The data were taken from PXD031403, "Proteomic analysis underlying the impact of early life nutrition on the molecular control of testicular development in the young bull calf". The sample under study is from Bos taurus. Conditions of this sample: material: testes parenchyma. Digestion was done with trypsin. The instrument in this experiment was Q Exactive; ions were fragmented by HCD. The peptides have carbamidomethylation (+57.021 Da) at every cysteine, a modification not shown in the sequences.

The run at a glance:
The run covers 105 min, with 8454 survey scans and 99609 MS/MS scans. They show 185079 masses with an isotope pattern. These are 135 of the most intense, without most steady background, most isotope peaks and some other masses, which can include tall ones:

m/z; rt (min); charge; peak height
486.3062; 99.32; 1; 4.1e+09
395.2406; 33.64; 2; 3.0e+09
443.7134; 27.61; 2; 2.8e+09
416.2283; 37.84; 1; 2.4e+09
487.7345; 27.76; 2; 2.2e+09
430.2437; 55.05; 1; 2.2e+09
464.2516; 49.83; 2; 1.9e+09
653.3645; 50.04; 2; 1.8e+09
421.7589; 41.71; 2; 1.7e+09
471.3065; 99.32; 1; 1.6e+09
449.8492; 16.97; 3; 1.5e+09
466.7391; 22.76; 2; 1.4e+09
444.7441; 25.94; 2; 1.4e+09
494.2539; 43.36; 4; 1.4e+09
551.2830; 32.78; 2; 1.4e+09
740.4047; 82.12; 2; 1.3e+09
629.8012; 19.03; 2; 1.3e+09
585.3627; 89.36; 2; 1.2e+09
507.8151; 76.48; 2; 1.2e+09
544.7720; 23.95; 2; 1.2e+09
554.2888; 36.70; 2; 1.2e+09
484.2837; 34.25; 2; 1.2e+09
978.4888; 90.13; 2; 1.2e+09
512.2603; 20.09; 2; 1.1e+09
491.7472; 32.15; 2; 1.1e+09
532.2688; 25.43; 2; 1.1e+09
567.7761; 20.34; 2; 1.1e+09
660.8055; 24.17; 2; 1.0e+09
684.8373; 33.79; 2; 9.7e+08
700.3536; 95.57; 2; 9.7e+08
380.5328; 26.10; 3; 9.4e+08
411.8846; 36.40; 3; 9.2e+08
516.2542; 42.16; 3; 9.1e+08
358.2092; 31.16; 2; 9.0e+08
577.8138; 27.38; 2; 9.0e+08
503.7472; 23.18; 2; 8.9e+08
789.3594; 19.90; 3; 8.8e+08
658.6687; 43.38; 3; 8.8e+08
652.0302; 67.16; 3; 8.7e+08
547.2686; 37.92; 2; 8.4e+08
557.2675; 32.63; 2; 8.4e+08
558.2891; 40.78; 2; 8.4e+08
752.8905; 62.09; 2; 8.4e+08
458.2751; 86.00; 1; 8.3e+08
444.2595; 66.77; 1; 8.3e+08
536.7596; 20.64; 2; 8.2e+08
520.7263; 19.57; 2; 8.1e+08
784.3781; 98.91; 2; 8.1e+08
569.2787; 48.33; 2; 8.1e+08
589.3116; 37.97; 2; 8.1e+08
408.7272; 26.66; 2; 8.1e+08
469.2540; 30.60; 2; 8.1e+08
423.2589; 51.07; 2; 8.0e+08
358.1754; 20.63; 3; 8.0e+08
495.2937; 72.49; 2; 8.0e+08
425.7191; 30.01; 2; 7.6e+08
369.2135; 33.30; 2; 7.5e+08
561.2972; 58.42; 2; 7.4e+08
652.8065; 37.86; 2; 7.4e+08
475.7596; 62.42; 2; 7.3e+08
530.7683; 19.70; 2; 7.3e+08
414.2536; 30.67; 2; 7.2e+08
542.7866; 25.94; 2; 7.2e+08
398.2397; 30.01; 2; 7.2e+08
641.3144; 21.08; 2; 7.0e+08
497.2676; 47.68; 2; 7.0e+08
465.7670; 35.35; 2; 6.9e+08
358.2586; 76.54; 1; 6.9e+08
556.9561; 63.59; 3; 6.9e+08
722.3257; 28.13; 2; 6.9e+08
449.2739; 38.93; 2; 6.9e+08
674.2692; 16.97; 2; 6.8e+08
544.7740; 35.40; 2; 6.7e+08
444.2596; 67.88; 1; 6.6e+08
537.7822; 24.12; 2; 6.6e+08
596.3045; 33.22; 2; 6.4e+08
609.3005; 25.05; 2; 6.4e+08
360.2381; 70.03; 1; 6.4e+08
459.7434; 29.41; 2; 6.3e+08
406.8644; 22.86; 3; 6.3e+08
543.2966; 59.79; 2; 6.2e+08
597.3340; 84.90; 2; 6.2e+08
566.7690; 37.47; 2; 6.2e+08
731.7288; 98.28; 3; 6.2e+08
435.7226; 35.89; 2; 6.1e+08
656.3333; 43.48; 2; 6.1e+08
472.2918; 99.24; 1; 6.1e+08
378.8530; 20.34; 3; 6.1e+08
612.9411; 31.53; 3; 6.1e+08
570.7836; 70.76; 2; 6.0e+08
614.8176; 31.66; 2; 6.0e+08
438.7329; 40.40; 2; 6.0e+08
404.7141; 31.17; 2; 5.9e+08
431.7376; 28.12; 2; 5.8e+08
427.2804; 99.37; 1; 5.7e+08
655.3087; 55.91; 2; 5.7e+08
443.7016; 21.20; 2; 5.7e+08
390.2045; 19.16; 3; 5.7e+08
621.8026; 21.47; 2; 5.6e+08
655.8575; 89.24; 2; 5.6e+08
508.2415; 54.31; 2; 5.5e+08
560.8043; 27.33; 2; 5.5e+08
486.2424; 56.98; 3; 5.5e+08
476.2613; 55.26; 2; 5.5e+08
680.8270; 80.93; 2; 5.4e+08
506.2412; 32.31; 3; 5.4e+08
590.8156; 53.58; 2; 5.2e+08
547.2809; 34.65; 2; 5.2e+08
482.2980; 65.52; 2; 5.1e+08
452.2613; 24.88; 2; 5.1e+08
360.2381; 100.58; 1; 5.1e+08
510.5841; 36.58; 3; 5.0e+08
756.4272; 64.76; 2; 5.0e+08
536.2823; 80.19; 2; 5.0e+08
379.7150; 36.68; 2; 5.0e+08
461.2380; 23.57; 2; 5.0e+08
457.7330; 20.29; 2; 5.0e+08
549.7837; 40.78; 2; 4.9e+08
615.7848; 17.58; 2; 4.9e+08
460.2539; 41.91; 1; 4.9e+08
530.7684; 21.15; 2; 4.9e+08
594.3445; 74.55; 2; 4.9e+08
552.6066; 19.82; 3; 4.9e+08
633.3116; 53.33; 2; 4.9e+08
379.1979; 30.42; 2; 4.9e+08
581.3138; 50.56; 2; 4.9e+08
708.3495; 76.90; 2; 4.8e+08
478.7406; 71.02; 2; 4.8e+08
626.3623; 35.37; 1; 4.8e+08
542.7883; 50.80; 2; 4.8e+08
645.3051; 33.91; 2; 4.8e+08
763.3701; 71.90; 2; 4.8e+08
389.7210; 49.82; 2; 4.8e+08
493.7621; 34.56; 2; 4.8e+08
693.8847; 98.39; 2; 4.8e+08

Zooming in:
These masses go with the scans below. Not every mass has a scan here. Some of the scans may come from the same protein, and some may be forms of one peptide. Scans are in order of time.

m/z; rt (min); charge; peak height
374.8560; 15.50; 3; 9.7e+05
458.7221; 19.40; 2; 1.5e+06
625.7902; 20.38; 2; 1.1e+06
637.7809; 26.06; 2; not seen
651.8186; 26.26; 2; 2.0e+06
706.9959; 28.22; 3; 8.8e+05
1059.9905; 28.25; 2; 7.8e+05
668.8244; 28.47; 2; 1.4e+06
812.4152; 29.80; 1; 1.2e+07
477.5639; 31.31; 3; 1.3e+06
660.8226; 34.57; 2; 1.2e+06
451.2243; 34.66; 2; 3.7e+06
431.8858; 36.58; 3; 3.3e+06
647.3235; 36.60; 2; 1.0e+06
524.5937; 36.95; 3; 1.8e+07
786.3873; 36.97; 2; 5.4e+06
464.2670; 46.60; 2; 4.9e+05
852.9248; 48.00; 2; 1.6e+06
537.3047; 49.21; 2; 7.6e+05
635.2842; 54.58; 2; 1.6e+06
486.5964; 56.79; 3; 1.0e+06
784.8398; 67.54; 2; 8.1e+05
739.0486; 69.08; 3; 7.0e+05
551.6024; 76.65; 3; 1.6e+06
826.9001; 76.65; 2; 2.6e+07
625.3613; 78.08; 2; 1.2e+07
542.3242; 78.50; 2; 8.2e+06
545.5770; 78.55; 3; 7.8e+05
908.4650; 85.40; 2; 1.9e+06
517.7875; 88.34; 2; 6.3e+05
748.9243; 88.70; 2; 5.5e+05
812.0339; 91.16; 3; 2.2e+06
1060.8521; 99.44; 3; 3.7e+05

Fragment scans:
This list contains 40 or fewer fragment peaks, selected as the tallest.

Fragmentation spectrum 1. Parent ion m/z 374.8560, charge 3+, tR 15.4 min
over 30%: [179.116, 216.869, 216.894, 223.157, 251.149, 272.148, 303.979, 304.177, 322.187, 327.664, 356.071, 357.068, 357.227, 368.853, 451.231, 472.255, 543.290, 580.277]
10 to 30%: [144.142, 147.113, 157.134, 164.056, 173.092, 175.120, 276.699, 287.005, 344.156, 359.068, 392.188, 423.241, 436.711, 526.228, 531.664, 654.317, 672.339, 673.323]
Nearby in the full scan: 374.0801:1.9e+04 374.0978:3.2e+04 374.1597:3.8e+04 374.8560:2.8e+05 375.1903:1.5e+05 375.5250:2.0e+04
Peptide call: SAANKAEEFR - confident, 98%
Peak labels:
451.231: y3
472.255: b5
543.290: b6
322.187: y2
304.177: y2-H2O
272.148: b6++
368.853: prec-H2O+++
327.664: b7-H2O++
580.277: y4
344.156: b4
654.317: b7-H2O
672.339: b7
175.120: y1
392.188: b8-H2O++

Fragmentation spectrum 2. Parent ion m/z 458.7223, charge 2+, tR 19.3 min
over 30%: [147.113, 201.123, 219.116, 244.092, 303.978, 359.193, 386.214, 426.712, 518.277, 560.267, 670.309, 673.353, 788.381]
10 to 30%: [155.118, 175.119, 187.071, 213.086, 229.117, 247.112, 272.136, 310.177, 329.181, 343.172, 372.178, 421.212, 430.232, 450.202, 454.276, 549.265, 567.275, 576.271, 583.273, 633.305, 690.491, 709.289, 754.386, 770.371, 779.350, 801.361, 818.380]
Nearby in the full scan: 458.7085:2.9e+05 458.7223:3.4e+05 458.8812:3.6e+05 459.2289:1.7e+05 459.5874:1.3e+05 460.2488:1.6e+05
Peptide call: unassigned

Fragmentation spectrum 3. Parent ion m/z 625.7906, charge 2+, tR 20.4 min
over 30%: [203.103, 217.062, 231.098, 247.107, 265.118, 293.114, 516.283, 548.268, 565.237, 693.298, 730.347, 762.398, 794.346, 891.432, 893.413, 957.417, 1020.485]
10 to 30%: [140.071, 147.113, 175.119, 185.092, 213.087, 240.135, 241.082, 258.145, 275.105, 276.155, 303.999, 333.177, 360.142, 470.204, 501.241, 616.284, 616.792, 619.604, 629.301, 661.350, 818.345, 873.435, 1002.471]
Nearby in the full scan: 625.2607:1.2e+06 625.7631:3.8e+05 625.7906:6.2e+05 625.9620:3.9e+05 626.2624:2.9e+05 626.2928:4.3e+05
Peptide call: TEEETLSQGEK - confident, 99%
Peak labels:
1020.485: y9
203.103: a2
231.098: b2
548.268: y5
762.398: y7
957.417: b9-H2O
147.113: y1
258.145: y2-H2O
661.350: y6
276.155: y2
213.087: b2-H2O
873.435: y8-H2O
360.142: b3
333.177: y3
1002.471: y9-H2O

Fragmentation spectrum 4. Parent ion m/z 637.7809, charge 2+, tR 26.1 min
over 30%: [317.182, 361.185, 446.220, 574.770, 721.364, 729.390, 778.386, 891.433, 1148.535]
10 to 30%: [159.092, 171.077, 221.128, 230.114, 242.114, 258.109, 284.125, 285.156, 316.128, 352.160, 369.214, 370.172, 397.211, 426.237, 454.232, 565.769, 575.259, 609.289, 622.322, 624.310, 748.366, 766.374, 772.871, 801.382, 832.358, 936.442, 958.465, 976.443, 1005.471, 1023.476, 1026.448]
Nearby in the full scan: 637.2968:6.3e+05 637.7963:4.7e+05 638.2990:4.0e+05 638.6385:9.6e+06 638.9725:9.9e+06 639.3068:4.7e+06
Peptide call: FTNSDTPN(+0.98)SYK - possible, 40%
Peak labels:
1026.448: y9
397.211: y3
221.128: a2
609.289: y5

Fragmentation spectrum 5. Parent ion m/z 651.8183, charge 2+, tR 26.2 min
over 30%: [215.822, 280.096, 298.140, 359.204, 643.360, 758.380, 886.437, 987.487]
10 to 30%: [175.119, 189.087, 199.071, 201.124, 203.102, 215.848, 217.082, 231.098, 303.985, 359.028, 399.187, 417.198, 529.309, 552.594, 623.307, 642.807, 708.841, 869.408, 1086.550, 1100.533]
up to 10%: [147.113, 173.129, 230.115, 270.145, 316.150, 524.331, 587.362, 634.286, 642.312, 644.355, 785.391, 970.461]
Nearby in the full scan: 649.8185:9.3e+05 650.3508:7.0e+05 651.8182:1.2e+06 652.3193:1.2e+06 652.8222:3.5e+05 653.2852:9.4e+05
Peptide call: DTVTQDNGIRPS - confident, 99%
Peak labels:
987.487: y9
758.380: y7
298.140: b3-H2O
886.437: y8
359.204: y3
203.102: y2
217.082: b2
199.071: b2-H2O
529.309: y5
869.408: y8-NH3
189.087: a2
201.124: TV internal
1100.533: b10
642.807: prec-H2O++
1086.550: y10
417.198: b4
399.187: b4-H2O
230.115: TQ internal
173.129: TV-CO internal
316.150: b3
970.461: y9-NH3

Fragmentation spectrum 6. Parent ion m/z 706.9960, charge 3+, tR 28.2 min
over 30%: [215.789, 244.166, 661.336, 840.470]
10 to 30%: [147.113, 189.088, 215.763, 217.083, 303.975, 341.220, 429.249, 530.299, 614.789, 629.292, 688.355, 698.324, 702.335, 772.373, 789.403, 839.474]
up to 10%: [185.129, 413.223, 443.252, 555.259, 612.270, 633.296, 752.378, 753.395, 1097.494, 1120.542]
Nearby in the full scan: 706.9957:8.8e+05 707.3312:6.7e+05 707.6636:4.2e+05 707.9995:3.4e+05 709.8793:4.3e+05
Peptide call: SELGNQSPSTSNQQMTGQPK - probable, 90%
Peak labels:
244.166: y2
661.336: y6
530.299: y5
702.335: y13++
217.083: b2
698.324: b7-H2O
789.403: y7
189.088: a2
429.249: y4
147.113: y1
629.292: b6
772.373: y7-NH3
612.270: b6-NH3

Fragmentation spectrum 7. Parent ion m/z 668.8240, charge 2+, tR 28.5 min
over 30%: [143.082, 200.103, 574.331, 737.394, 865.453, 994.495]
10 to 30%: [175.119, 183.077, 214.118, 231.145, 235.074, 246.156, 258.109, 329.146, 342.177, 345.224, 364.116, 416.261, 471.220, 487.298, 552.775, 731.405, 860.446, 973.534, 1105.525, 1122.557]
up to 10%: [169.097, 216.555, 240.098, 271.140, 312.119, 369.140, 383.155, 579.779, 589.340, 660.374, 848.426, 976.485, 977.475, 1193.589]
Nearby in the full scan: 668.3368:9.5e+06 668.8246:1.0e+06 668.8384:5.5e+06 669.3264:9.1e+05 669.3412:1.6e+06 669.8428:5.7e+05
Peptide call: M(+15.99)SELEAASVQQK - probable, 90%
Peak labels:
860.446: y8
364.116: b3
731.405: y7
235.074: b2
973.534: y9
660.374: y6
589.340: y5
Looks chimeric with: AAAQEQYSAAVAR, charge 2, m/z 668.34; its peaks: b2 143.082, y1 175.119, b3 214.118, y2 246.156, b4 342.177, y3 345.224, y4 416.261, b5 471.220, y5 487.298, y6 574.331, y7 737.394, y8 865.453, y9 994.495, y10 1122.557, y11 1193.589

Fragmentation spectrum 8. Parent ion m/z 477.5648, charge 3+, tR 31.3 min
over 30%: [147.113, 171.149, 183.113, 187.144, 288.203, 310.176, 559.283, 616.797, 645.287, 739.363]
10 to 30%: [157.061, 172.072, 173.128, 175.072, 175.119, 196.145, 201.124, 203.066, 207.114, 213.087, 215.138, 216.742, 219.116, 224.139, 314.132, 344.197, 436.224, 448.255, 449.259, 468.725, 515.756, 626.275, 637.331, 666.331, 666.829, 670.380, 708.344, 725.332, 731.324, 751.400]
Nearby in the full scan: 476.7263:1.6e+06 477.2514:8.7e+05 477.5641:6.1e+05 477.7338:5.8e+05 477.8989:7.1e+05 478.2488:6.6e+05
Peptide call: GNTQAANHSFDIR - probable, 90%
Peak labels:
288.203: y2
515.756: y9++
637.331: y5
175.119: y1
172.072: b2

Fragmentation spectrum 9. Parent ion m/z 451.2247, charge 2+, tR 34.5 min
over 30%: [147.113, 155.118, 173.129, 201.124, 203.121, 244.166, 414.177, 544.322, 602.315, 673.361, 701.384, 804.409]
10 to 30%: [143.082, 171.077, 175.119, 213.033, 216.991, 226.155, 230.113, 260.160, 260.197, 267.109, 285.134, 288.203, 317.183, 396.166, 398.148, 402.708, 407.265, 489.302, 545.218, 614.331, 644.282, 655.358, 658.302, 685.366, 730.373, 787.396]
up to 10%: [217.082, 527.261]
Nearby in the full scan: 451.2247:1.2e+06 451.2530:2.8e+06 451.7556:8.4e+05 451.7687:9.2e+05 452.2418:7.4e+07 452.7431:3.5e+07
Peptide call: ESAYYLR - probable, 90%
Peak labels:
175.119: y1
614.331: y4
288.203: y2
685.366: y5
217.082: b2

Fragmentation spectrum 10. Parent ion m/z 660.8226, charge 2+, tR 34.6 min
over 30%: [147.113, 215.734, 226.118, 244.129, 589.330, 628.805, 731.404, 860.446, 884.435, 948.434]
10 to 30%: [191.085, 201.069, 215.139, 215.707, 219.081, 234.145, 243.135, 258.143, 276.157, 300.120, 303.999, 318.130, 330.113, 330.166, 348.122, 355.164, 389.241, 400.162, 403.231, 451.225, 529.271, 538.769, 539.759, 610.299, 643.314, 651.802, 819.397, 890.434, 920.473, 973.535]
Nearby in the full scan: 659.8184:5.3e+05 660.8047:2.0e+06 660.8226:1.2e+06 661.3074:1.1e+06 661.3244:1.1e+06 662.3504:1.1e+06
Against scan 7, the neutral mass is about 16.00 Da lighter. The peaks in common include scan 7's y5, y7, y8 and y9. Shifted by that mass: scan 7's b3 to 348.122.
Peptide call: MSELEAASVQQK - probable, 90%
Peak labels:
731.404: y7
860.446: y8
147.113: y1
589.330: y5
348.122: b3
330.113: b3-H2O
258.143: y2-NH3
973.535: y9
330.166: SEL internal
201.069: b2-H2O
219.081: b2
191.085: a2
403.231: y3

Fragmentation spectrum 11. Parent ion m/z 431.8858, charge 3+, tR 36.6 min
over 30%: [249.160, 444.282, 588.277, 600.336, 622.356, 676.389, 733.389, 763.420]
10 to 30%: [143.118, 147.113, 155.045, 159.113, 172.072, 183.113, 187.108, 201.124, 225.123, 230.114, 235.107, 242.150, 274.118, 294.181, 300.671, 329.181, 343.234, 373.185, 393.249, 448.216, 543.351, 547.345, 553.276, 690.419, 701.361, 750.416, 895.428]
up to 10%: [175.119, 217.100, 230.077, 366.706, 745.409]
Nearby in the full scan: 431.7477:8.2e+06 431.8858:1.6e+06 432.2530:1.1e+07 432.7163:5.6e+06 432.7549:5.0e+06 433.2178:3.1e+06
Peptide call: EVGIGGDLGPHDK - probable, 90%
Peak labels:
147.113: y1
201.124: a2
448.216: y9++
553.276: y5
895.428: y9

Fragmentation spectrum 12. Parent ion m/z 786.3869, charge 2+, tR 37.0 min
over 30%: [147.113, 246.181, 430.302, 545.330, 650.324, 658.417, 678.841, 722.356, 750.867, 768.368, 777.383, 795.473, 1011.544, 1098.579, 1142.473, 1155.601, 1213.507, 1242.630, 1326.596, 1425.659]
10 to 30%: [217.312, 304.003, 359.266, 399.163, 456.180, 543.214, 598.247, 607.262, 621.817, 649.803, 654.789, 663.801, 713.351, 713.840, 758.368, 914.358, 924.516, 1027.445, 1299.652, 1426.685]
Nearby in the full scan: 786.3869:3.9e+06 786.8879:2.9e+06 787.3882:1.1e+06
Peptide call: AGSGGSGSSEHLDALVK - confident, 99%
Peak labels:
777.383: prec-H2O++
722.356: y15++
1155.601: y11
147.113: y1
246.181: y2
678.841: y14++
430.302: y4
1326.596: b15
1011.544: y9
750.867: y16++
1142.473: b13
650.324: y13++
795.473: y7
1425.659: b16
545.330: y5
1242.630: y12
658.417: y6
1098.579: y10
1213.507: b14
399.163: b6-H2O
621.817: y12++
663.801: b15++
1299.652: y13
713.351: y15-H2O++
914.358: b11
1426.685: y15-NH3
1027.445: b12
607.262: b14++
924.516: y8
359.266: y3
598.247: b14-H2O++
654.789: b15-H2O++
713.840: y15-NH3++
456.180: b7-H2O
543.214: b8-H2O

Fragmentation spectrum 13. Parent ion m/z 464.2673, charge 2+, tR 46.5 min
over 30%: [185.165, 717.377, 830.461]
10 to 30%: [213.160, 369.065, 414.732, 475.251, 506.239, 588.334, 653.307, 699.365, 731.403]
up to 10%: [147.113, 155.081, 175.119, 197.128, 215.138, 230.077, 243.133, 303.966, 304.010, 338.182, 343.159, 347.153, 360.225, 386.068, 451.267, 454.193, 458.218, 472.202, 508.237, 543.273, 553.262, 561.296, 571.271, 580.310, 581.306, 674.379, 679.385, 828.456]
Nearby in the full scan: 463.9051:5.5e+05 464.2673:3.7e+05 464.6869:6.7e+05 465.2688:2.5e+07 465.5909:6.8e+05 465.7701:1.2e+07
Peptide call: VPGLGLESR - probable, 90%
Peak labels:
414.732: y8++
731.403: y7
175.119: y1
561.296: y5
197.128: b2
828.456: y8
674.379: y6

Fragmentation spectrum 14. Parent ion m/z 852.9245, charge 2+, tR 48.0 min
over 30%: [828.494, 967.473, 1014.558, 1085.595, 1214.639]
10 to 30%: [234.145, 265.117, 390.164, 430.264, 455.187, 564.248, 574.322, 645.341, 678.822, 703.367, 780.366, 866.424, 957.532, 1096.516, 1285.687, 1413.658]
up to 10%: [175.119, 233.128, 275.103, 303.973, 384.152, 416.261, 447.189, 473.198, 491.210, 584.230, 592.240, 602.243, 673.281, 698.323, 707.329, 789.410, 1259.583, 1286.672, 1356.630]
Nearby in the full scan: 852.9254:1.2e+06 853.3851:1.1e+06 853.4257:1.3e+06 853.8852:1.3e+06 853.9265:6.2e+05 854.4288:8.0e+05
Peptide call: TSSGSAEAGEPTTLLQR - confident, 99%
Peak labels:
828.494: y7
1014.558: y9
1085.595: y10
1214.639: y11
957.532: y8
416.261: y3
473.198: b6-H2O
673.281: b8-H2O
602.243: b7-H2O
175.119: y1
491.210: b6
Looks chimeric with: EYGPYETYEGSPVSK, charge 2, m/z 853.38; its peaks: y2 234.145, y4 430.264, b4 447.189, y6 574.322, y7 703.367, y8 866.424, y9 967.473, y10 1096.516, y11 1259.583, y12 1356.630, y13 1413.658

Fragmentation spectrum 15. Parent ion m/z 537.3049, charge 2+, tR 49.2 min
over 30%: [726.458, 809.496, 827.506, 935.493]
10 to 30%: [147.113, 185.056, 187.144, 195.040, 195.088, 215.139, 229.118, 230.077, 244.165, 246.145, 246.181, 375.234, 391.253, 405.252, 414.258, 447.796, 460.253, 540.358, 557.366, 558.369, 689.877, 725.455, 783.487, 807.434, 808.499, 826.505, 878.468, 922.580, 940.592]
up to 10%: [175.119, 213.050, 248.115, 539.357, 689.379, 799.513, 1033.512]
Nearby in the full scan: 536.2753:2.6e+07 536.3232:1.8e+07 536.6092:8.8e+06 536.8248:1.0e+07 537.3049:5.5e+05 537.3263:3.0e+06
Peptide call: KCDLISIPK - possible, 50%
Peak labels:
557.366: y5
147.113: y1
244.165: y2
539.357: y5-H2O
Looks chimeric with: HGAGLFDVTR, charge 2, m/z 536.78; its peaks: y1 175.119, b2 195.088, y3 375.234, y7 807.434, y8 878.468, y9 935.493

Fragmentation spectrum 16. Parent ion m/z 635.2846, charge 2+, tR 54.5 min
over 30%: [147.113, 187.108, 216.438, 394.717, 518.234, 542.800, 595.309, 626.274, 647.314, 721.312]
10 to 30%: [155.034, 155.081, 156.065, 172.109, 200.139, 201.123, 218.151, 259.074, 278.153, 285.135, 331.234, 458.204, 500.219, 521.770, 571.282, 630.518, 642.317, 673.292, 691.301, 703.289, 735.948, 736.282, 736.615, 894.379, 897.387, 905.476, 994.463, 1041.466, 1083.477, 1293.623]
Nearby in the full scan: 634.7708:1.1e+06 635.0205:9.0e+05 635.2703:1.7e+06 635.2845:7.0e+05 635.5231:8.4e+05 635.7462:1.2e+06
Peptide call: QM(+15.99)DSNWTLMK - probable, 90%
Peak labels:
147.113: y1
626.274: prec-H2O++
278.153: y2
994.463: y8
259.074: b2-NH3

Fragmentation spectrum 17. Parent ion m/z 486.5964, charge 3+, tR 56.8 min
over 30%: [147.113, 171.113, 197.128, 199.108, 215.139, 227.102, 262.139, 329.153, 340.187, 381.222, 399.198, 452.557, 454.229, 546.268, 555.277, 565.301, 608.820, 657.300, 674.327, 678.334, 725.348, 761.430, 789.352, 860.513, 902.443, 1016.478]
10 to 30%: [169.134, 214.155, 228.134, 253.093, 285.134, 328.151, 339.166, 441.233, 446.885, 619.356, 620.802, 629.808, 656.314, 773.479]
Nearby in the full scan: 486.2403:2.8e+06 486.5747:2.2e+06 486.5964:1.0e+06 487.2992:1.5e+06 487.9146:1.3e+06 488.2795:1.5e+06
Peptide call: QIPLEGFRPDSAK - possible, 60%
Peak labels:
608.820: y11++
147.113: y1
214.155: a2
Looks chimeric with: TPELNLDQFHDK, charge 3, m/z 486.24; its peaks: b2 199.108, y2 262.139, b3 328.151, y3 399.198, b4 441.233, y4 546.268, b5 555.277, y5 674.327, y6 789.352, y7 902.443, y8 1016.478

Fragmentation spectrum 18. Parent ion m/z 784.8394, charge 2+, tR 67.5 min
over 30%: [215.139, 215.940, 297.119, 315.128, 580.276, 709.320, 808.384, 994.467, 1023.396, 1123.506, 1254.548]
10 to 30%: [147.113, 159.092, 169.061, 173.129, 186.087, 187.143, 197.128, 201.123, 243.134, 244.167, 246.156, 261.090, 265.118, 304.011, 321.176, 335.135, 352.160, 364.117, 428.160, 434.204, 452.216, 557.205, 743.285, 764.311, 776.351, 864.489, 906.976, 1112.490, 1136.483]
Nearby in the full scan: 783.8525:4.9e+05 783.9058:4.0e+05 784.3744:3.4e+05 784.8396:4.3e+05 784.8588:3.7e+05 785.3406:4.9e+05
Peptide call: EGQMEWVEGAMSSK - confident, 99%
Peak labels:
994.467: y9
297.119: b3-H2O
709.320: y7
808.384: y8
580.276: y6
315.128: b3
1123.506: y10
1254.548: y11
261.090: ME internal
321.176: y3
452.216: y4
147.113: y1
186.087: GQ internal
557.205: b5-H2O
428.160: b4-H2O
169.061: b2-H2O
434.204: y4-H2O
159.092: imm W
743.285: b6-H2O

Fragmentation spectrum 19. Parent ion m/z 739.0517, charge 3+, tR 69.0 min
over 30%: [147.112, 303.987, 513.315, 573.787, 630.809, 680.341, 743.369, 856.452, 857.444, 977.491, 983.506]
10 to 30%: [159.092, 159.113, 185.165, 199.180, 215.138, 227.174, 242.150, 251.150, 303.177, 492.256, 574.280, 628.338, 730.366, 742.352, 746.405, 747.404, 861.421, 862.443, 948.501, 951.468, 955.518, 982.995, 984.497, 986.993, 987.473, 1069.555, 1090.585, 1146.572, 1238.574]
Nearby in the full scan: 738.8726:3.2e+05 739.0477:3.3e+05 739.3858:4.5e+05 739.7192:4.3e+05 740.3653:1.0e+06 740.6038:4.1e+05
Peptide call: LHGVRDYAAYNVLDDPQLR - probable, 90%
Peak labels:
513.315: y4
856.452: y7
630.809: b11++
743.369: y6
983.506: b9
573.787: b10++
680.341: b12++
251.150: b2
955.518: y8
492.256: b9++
628.338: y5
242.150: QL internal
982.995: y17++
1146.572: b10
1069.555: y9

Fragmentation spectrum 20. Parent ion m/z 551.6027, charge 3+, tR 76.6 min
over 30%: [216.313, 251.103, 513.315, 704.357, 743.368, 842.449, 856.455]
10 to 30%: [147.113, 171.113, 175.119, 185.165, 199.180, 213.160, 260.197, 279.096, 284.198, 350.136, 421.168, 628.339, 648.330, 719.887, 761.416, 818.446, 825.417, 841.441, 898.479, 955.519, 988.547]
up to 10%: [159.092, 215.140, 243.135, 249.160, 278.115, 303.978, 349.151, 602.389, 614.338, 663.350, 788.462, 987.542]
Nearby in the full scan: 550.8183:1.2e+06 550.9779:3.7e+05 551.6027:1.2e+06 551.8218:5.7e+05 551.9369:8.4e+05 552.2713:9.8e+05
Compared with scan 19, this peptide measures about 562.35 Da lighter. Recurring here: scan 19's y4, y5, y6, y7 and y8. Moved by the same mass: that scan's b9 to 421.168 (b4 here).
Peptide call: DYAAYNVLDDPQLR - confident, 99%
Peak labels:
513.315: y4
251.103: a2
743.368: y6
856.455: y7
350.136: b3
628.339: y5
175.119: y1
421.168: b4
279.096: b2
955.519: y8
349.151: AYN internal

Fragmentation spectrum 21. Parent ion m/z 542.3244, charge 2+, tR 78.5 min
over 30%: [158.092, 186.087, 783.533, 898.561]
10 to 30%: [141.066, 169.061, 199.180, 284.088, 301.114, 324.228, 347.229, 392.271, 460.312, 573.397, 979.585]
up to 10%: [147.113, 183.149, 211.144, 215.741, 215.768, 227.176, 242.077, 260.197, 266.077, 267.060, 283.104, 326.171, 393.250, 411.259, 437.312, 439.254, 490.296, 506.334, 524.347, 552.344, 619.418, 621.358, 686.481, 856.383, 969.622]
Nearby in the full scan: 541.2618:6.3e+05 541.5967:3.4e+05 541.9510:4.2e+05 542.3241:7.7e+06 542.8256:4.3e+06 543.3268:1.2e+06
Peptide call: NADPLLISLK - confident, 99%
Peak labels:
783.533: y7
186.087: b2
158.092: a2
898.561: y8
169.061: b2-NH3
392.271: y7++
347.229: y3
460.312: y4
573.397: y5
301.114: b3
324.228: PLL internal
284.088: b3-NH3
199.180: LL-CO internal
686.481: y6
439.254: DPLL internal
147.113: y1
326.171: DPL internal
211.144: PL internal
524.347: PLLIS internal
183.149: PL-CO internal
437.312: PLLI internal
227.176: LL internal
283.104: b3-H2O
260.197: y2

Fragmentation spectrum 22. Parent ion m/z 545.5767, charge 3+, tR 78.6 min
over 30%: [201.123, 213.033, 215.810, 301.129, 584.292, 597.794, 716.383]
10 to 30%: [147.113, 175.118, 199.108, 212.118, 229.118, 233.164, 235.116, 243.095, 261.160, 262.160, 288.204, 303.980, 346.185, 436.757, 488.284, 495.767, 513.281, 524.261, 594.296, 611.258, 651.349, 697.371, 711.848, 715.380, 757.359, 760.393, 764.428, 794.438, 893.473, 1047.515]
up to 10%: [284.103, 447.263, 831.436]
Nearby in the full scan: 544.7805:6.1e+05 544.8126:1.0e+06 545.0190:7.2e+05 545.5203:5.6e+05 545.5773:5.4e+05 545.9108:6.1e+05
Peptide call: unknown

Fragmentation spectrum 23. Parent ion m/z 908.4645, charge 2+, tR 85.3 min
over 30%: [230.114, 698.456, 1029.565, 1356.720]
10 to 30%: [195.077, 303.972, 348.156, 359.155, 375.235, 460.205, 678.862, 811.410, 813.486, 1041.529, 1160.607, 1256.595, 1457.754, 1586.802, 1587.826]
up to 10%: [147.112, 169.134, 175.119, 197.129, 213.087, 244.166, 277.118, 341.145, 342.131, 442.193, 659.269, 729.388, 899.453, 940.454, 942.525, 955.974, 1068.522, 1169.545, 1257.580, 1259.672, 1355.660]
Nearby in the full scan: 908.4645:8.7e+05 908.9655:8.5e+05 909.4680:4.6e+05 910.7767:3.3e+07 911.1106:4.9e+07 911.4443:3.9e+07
Peptide call: TQETPVMSEDPLISLR - confident, 99%
Peak labels:
1356.720: y12
230.114: b2
698.456: y6
1029.565: y9
359.155: b3
1160.607: y10
460.205: b4
375.235: y3
1586.802: y14
1457.754: y13
678.862: y12++
813.486: y7
213.087: b2-NH3
442.193: b4-H2O
175.119: y1
197.129: PV internal
899.453: prec-H2O++
342.131: b3-NH3
942.525: y8
169.134: PV-CO internal
1259.672: y11
729.388: y13++
659.269: PVMSED internal
341.145: b3-H2O

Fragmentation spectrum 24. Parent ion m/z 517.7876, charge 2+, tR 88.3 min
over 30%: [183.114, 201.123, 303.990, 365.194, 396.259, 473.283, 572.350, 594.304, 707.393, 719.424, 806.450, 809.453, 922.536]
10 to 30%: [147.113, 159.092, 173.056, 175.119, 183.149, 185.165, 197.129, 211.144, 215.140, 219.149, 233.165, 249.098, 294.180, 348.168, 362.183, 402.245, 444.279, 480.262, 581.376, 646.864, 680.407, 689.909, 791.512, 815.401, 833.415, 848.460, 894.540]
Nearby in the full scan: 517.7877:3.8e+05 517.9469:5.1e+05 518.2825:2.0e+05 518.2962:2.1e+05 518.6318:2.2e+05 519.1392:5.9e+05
Peptide call: EVVLNWFK - confident, 99%
Peak labels:
201.123: a2
707.393: y5
806.450: y6
594.304: y4
147.113: y1
294.180: y2
480.262: y3
159.092: imm W
Looks chimeric with: QHVPLEEFVANLR, charge 3, m/z 517.95; its peaks: y1 175.119, b3 365.194, y3 402.245, y4 473.283, y5 572.350, y6 719.424, b7 833.415, y7 848.460

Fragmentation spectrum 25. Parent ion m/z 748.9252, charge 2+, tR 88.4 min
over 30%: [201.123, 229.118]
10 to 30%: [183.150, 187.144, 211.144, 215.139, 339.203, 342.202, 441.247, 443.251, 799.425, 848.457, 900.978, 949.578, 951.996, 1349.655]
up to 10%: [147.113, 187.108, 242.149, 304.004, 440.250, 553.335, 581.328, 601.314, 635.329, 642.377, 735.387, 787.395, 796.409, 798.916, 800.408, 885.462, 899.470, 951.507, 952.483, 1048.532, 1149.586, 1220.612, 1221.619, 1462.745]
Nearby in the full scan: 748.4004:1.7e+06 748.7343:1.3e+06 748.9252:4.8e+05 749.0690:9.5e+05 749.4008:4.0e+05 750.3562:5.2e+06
Peptide call: TLVSM(+15.99)PPLPGLDLK - probable, 90%
Peak labels:
215.139: b2
949.578: y9
187.144: a2
642.377: y6
581.328: b6-CH4SO
147.113: y1

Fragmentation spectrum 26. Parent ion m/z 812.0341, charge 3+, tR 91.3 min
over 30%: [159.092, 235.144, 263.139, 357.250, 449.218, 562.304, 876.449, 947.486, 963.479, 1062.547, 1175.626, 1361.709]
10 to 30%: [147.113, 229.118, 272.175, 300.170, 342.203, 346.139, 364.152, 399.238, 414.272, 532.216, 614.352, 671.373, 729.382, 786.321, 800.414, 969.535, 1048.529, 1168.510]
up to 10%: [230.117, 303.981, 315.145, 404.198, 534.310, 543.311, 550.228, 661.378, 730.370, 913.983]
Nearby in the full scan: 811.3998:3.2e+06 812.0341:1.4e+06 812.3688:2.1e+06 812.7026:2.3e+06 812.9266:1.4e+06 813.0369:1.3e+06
Peptide call: ESFWQSSQSGDFTAFDEQPLK - probable, 90%
Peak labels:
159.092: imm W
876.449: y7
357.250: y3
947.486: y8
729.382: y6
147.113: y1
1048.529: y9
346.139: b3-H2O
364.152: b3
532.216: b4-H2O
614.352: y5
550.228: b4
Looks chimeric with: YVWLVYEQEGPLK, charge 2, m/z 812.42; its peaks: b2 263.139, y4 414.272, b3 449.218, y5 543.311, b4 562.304, y6 671.373, y7 800.414, y8 963.479, y9 1062.547, y10 1175.626, y11 1361.709

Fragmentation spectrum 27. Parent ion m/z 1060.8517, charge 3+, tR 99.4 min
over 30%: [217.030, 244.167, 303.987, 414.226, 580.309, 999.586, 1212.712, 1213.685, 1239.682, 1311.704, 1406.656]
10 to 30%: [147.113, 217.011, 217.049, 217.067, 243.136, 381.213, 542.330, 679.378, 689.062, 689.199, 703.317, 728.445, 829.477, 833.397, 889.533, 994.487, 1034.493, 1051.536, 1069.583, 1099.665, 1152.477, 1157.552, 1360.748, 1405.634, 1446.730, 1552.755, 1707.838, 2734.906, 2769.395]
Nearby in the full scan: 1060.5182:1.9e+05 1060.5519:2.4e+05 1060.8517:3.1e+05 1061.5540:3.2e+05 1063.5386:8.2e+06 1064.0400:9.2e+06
Peptide call: unknown
Several fragments fit a peptide of similar m/z: LLAETHYQLGLAYGYNSQYDEAVAQFSK, charge 3, m/z 1060.52; its peaks: y1 147.113, y3 381.213, y5 580.309, y6 679.378, y9 994.487, y10 1157.552

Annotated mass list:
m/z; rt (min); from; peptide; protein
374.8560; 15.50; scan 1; SAANKAEEFR; XPNPEP1
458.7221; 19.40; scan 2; unlabelled; -
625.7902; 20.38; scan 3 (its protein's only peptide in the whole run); TEEETLSQGEK; GJC3 (rests on one peptide)
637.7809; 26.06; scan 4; FTNSDTPN(+0.98)SYK (only a guess); TOR1AIP1, if the peptide is right
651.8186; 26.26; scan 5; DTVTQDNGIRPS; HADHB
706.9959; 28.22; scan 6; SELGNQSPSTSNQQMTGQPK; TOR1AIP1
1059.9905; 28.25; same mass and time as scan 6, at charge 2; SELGNQSPSTSNQQMTGQPK; TOR1AIP1
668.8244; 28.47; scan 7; M(+15.99)SELEAASVQQK; a variant or close relative of TOR1AIP1
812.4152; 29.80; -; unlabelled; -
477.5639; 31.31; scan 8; GNTQAANHSFDIR; ODR4
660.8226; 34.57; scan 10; MSELEAASVQQK; a variant or close relative of TOR1AIP1
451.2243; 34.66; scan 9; ESAYYLR; TOR1AIP1
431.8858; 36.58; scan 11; EVGIGGDLGPHDK; RFX5
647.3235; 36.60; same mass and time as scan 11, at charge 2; EVGIGGDLGPHDK; RFX5
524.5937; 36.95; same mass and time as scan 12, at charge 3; AGSGGSGSSEHLDALVK; GLRX5
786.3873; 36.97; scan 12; AGSGGSGSSEHLDALVK; GLRX5
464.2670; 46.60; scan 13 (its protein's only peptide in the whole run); VPGLGLESR; CIC (rests on one peptide)
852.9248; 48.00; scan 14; TSSGSAEAGEPTTLLQR; RFX5
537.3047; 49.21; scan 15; KCDLISIPK (only a guess); CORO1C, if the peptide is right
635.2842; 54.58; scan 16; QM(+15.99)DSNWTLMK; XPNPEP1
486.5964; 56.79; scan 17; QIPLEGFRPDSAK (uncertain); TOR1AIP1, if the peptide is right
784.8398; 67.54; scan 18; EGQMEWVEGAMSSK; SERPINA7
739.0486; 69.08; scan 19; LHGVRDYAAYNVLDDPQLR; GLRX5
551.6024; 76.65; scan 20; DYAAYNVLDDPQLR; GLRX5
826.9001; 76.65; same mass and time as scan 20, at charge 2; DYAAYNVLDDPQLR; GLRX5
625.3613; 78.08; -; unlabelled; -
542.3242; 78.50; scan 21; NADPLLISLK; CORO1C
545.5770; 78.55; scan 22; unlabelled; -
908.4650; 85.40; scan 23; TQETPVMSEDPLISLR; TOR1AIP1
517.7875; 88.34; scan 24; EVVLNWFK; ANPEP
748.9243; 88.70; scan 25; TLVSM(+15.99)PPLPGLDLK; RFX5
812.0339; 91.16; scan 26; ESFWQSSQSGDFTAFDEQPLK; TOR1AIP1
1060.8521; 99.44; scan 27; unlabelled; -

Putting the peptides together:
- Scans 1 and 16: 2 peptides of Xaa-Pro aminopeptidase 1 (XPNPEP1, Q1JPJ2). These scans cover residues 85-94 and 361-370 of its 623 residues.
- Scans 6, 7, 9, 10, 23 and 26: 5 peptides of Torsin-1A-interacting protein 1 (TOR1AIP1, F1N4E5) or of its close relatives. Scans 4 and 17 may belong here too.
- Scans 11, 14 and 25: 3 peptides of Regulatory factor X5 (RFX5, E1BGG6). These scans cover residues 74-90, 225-238 and 473-485 of its 672 residues.
- Scans 12, 19 and 20: 3 peptides of Glutaredoxin-related protein 5, mitochondrial (GLRX5, A6QLZ6). These scans cover residues 35-51 and 80-98 of its 158 residues.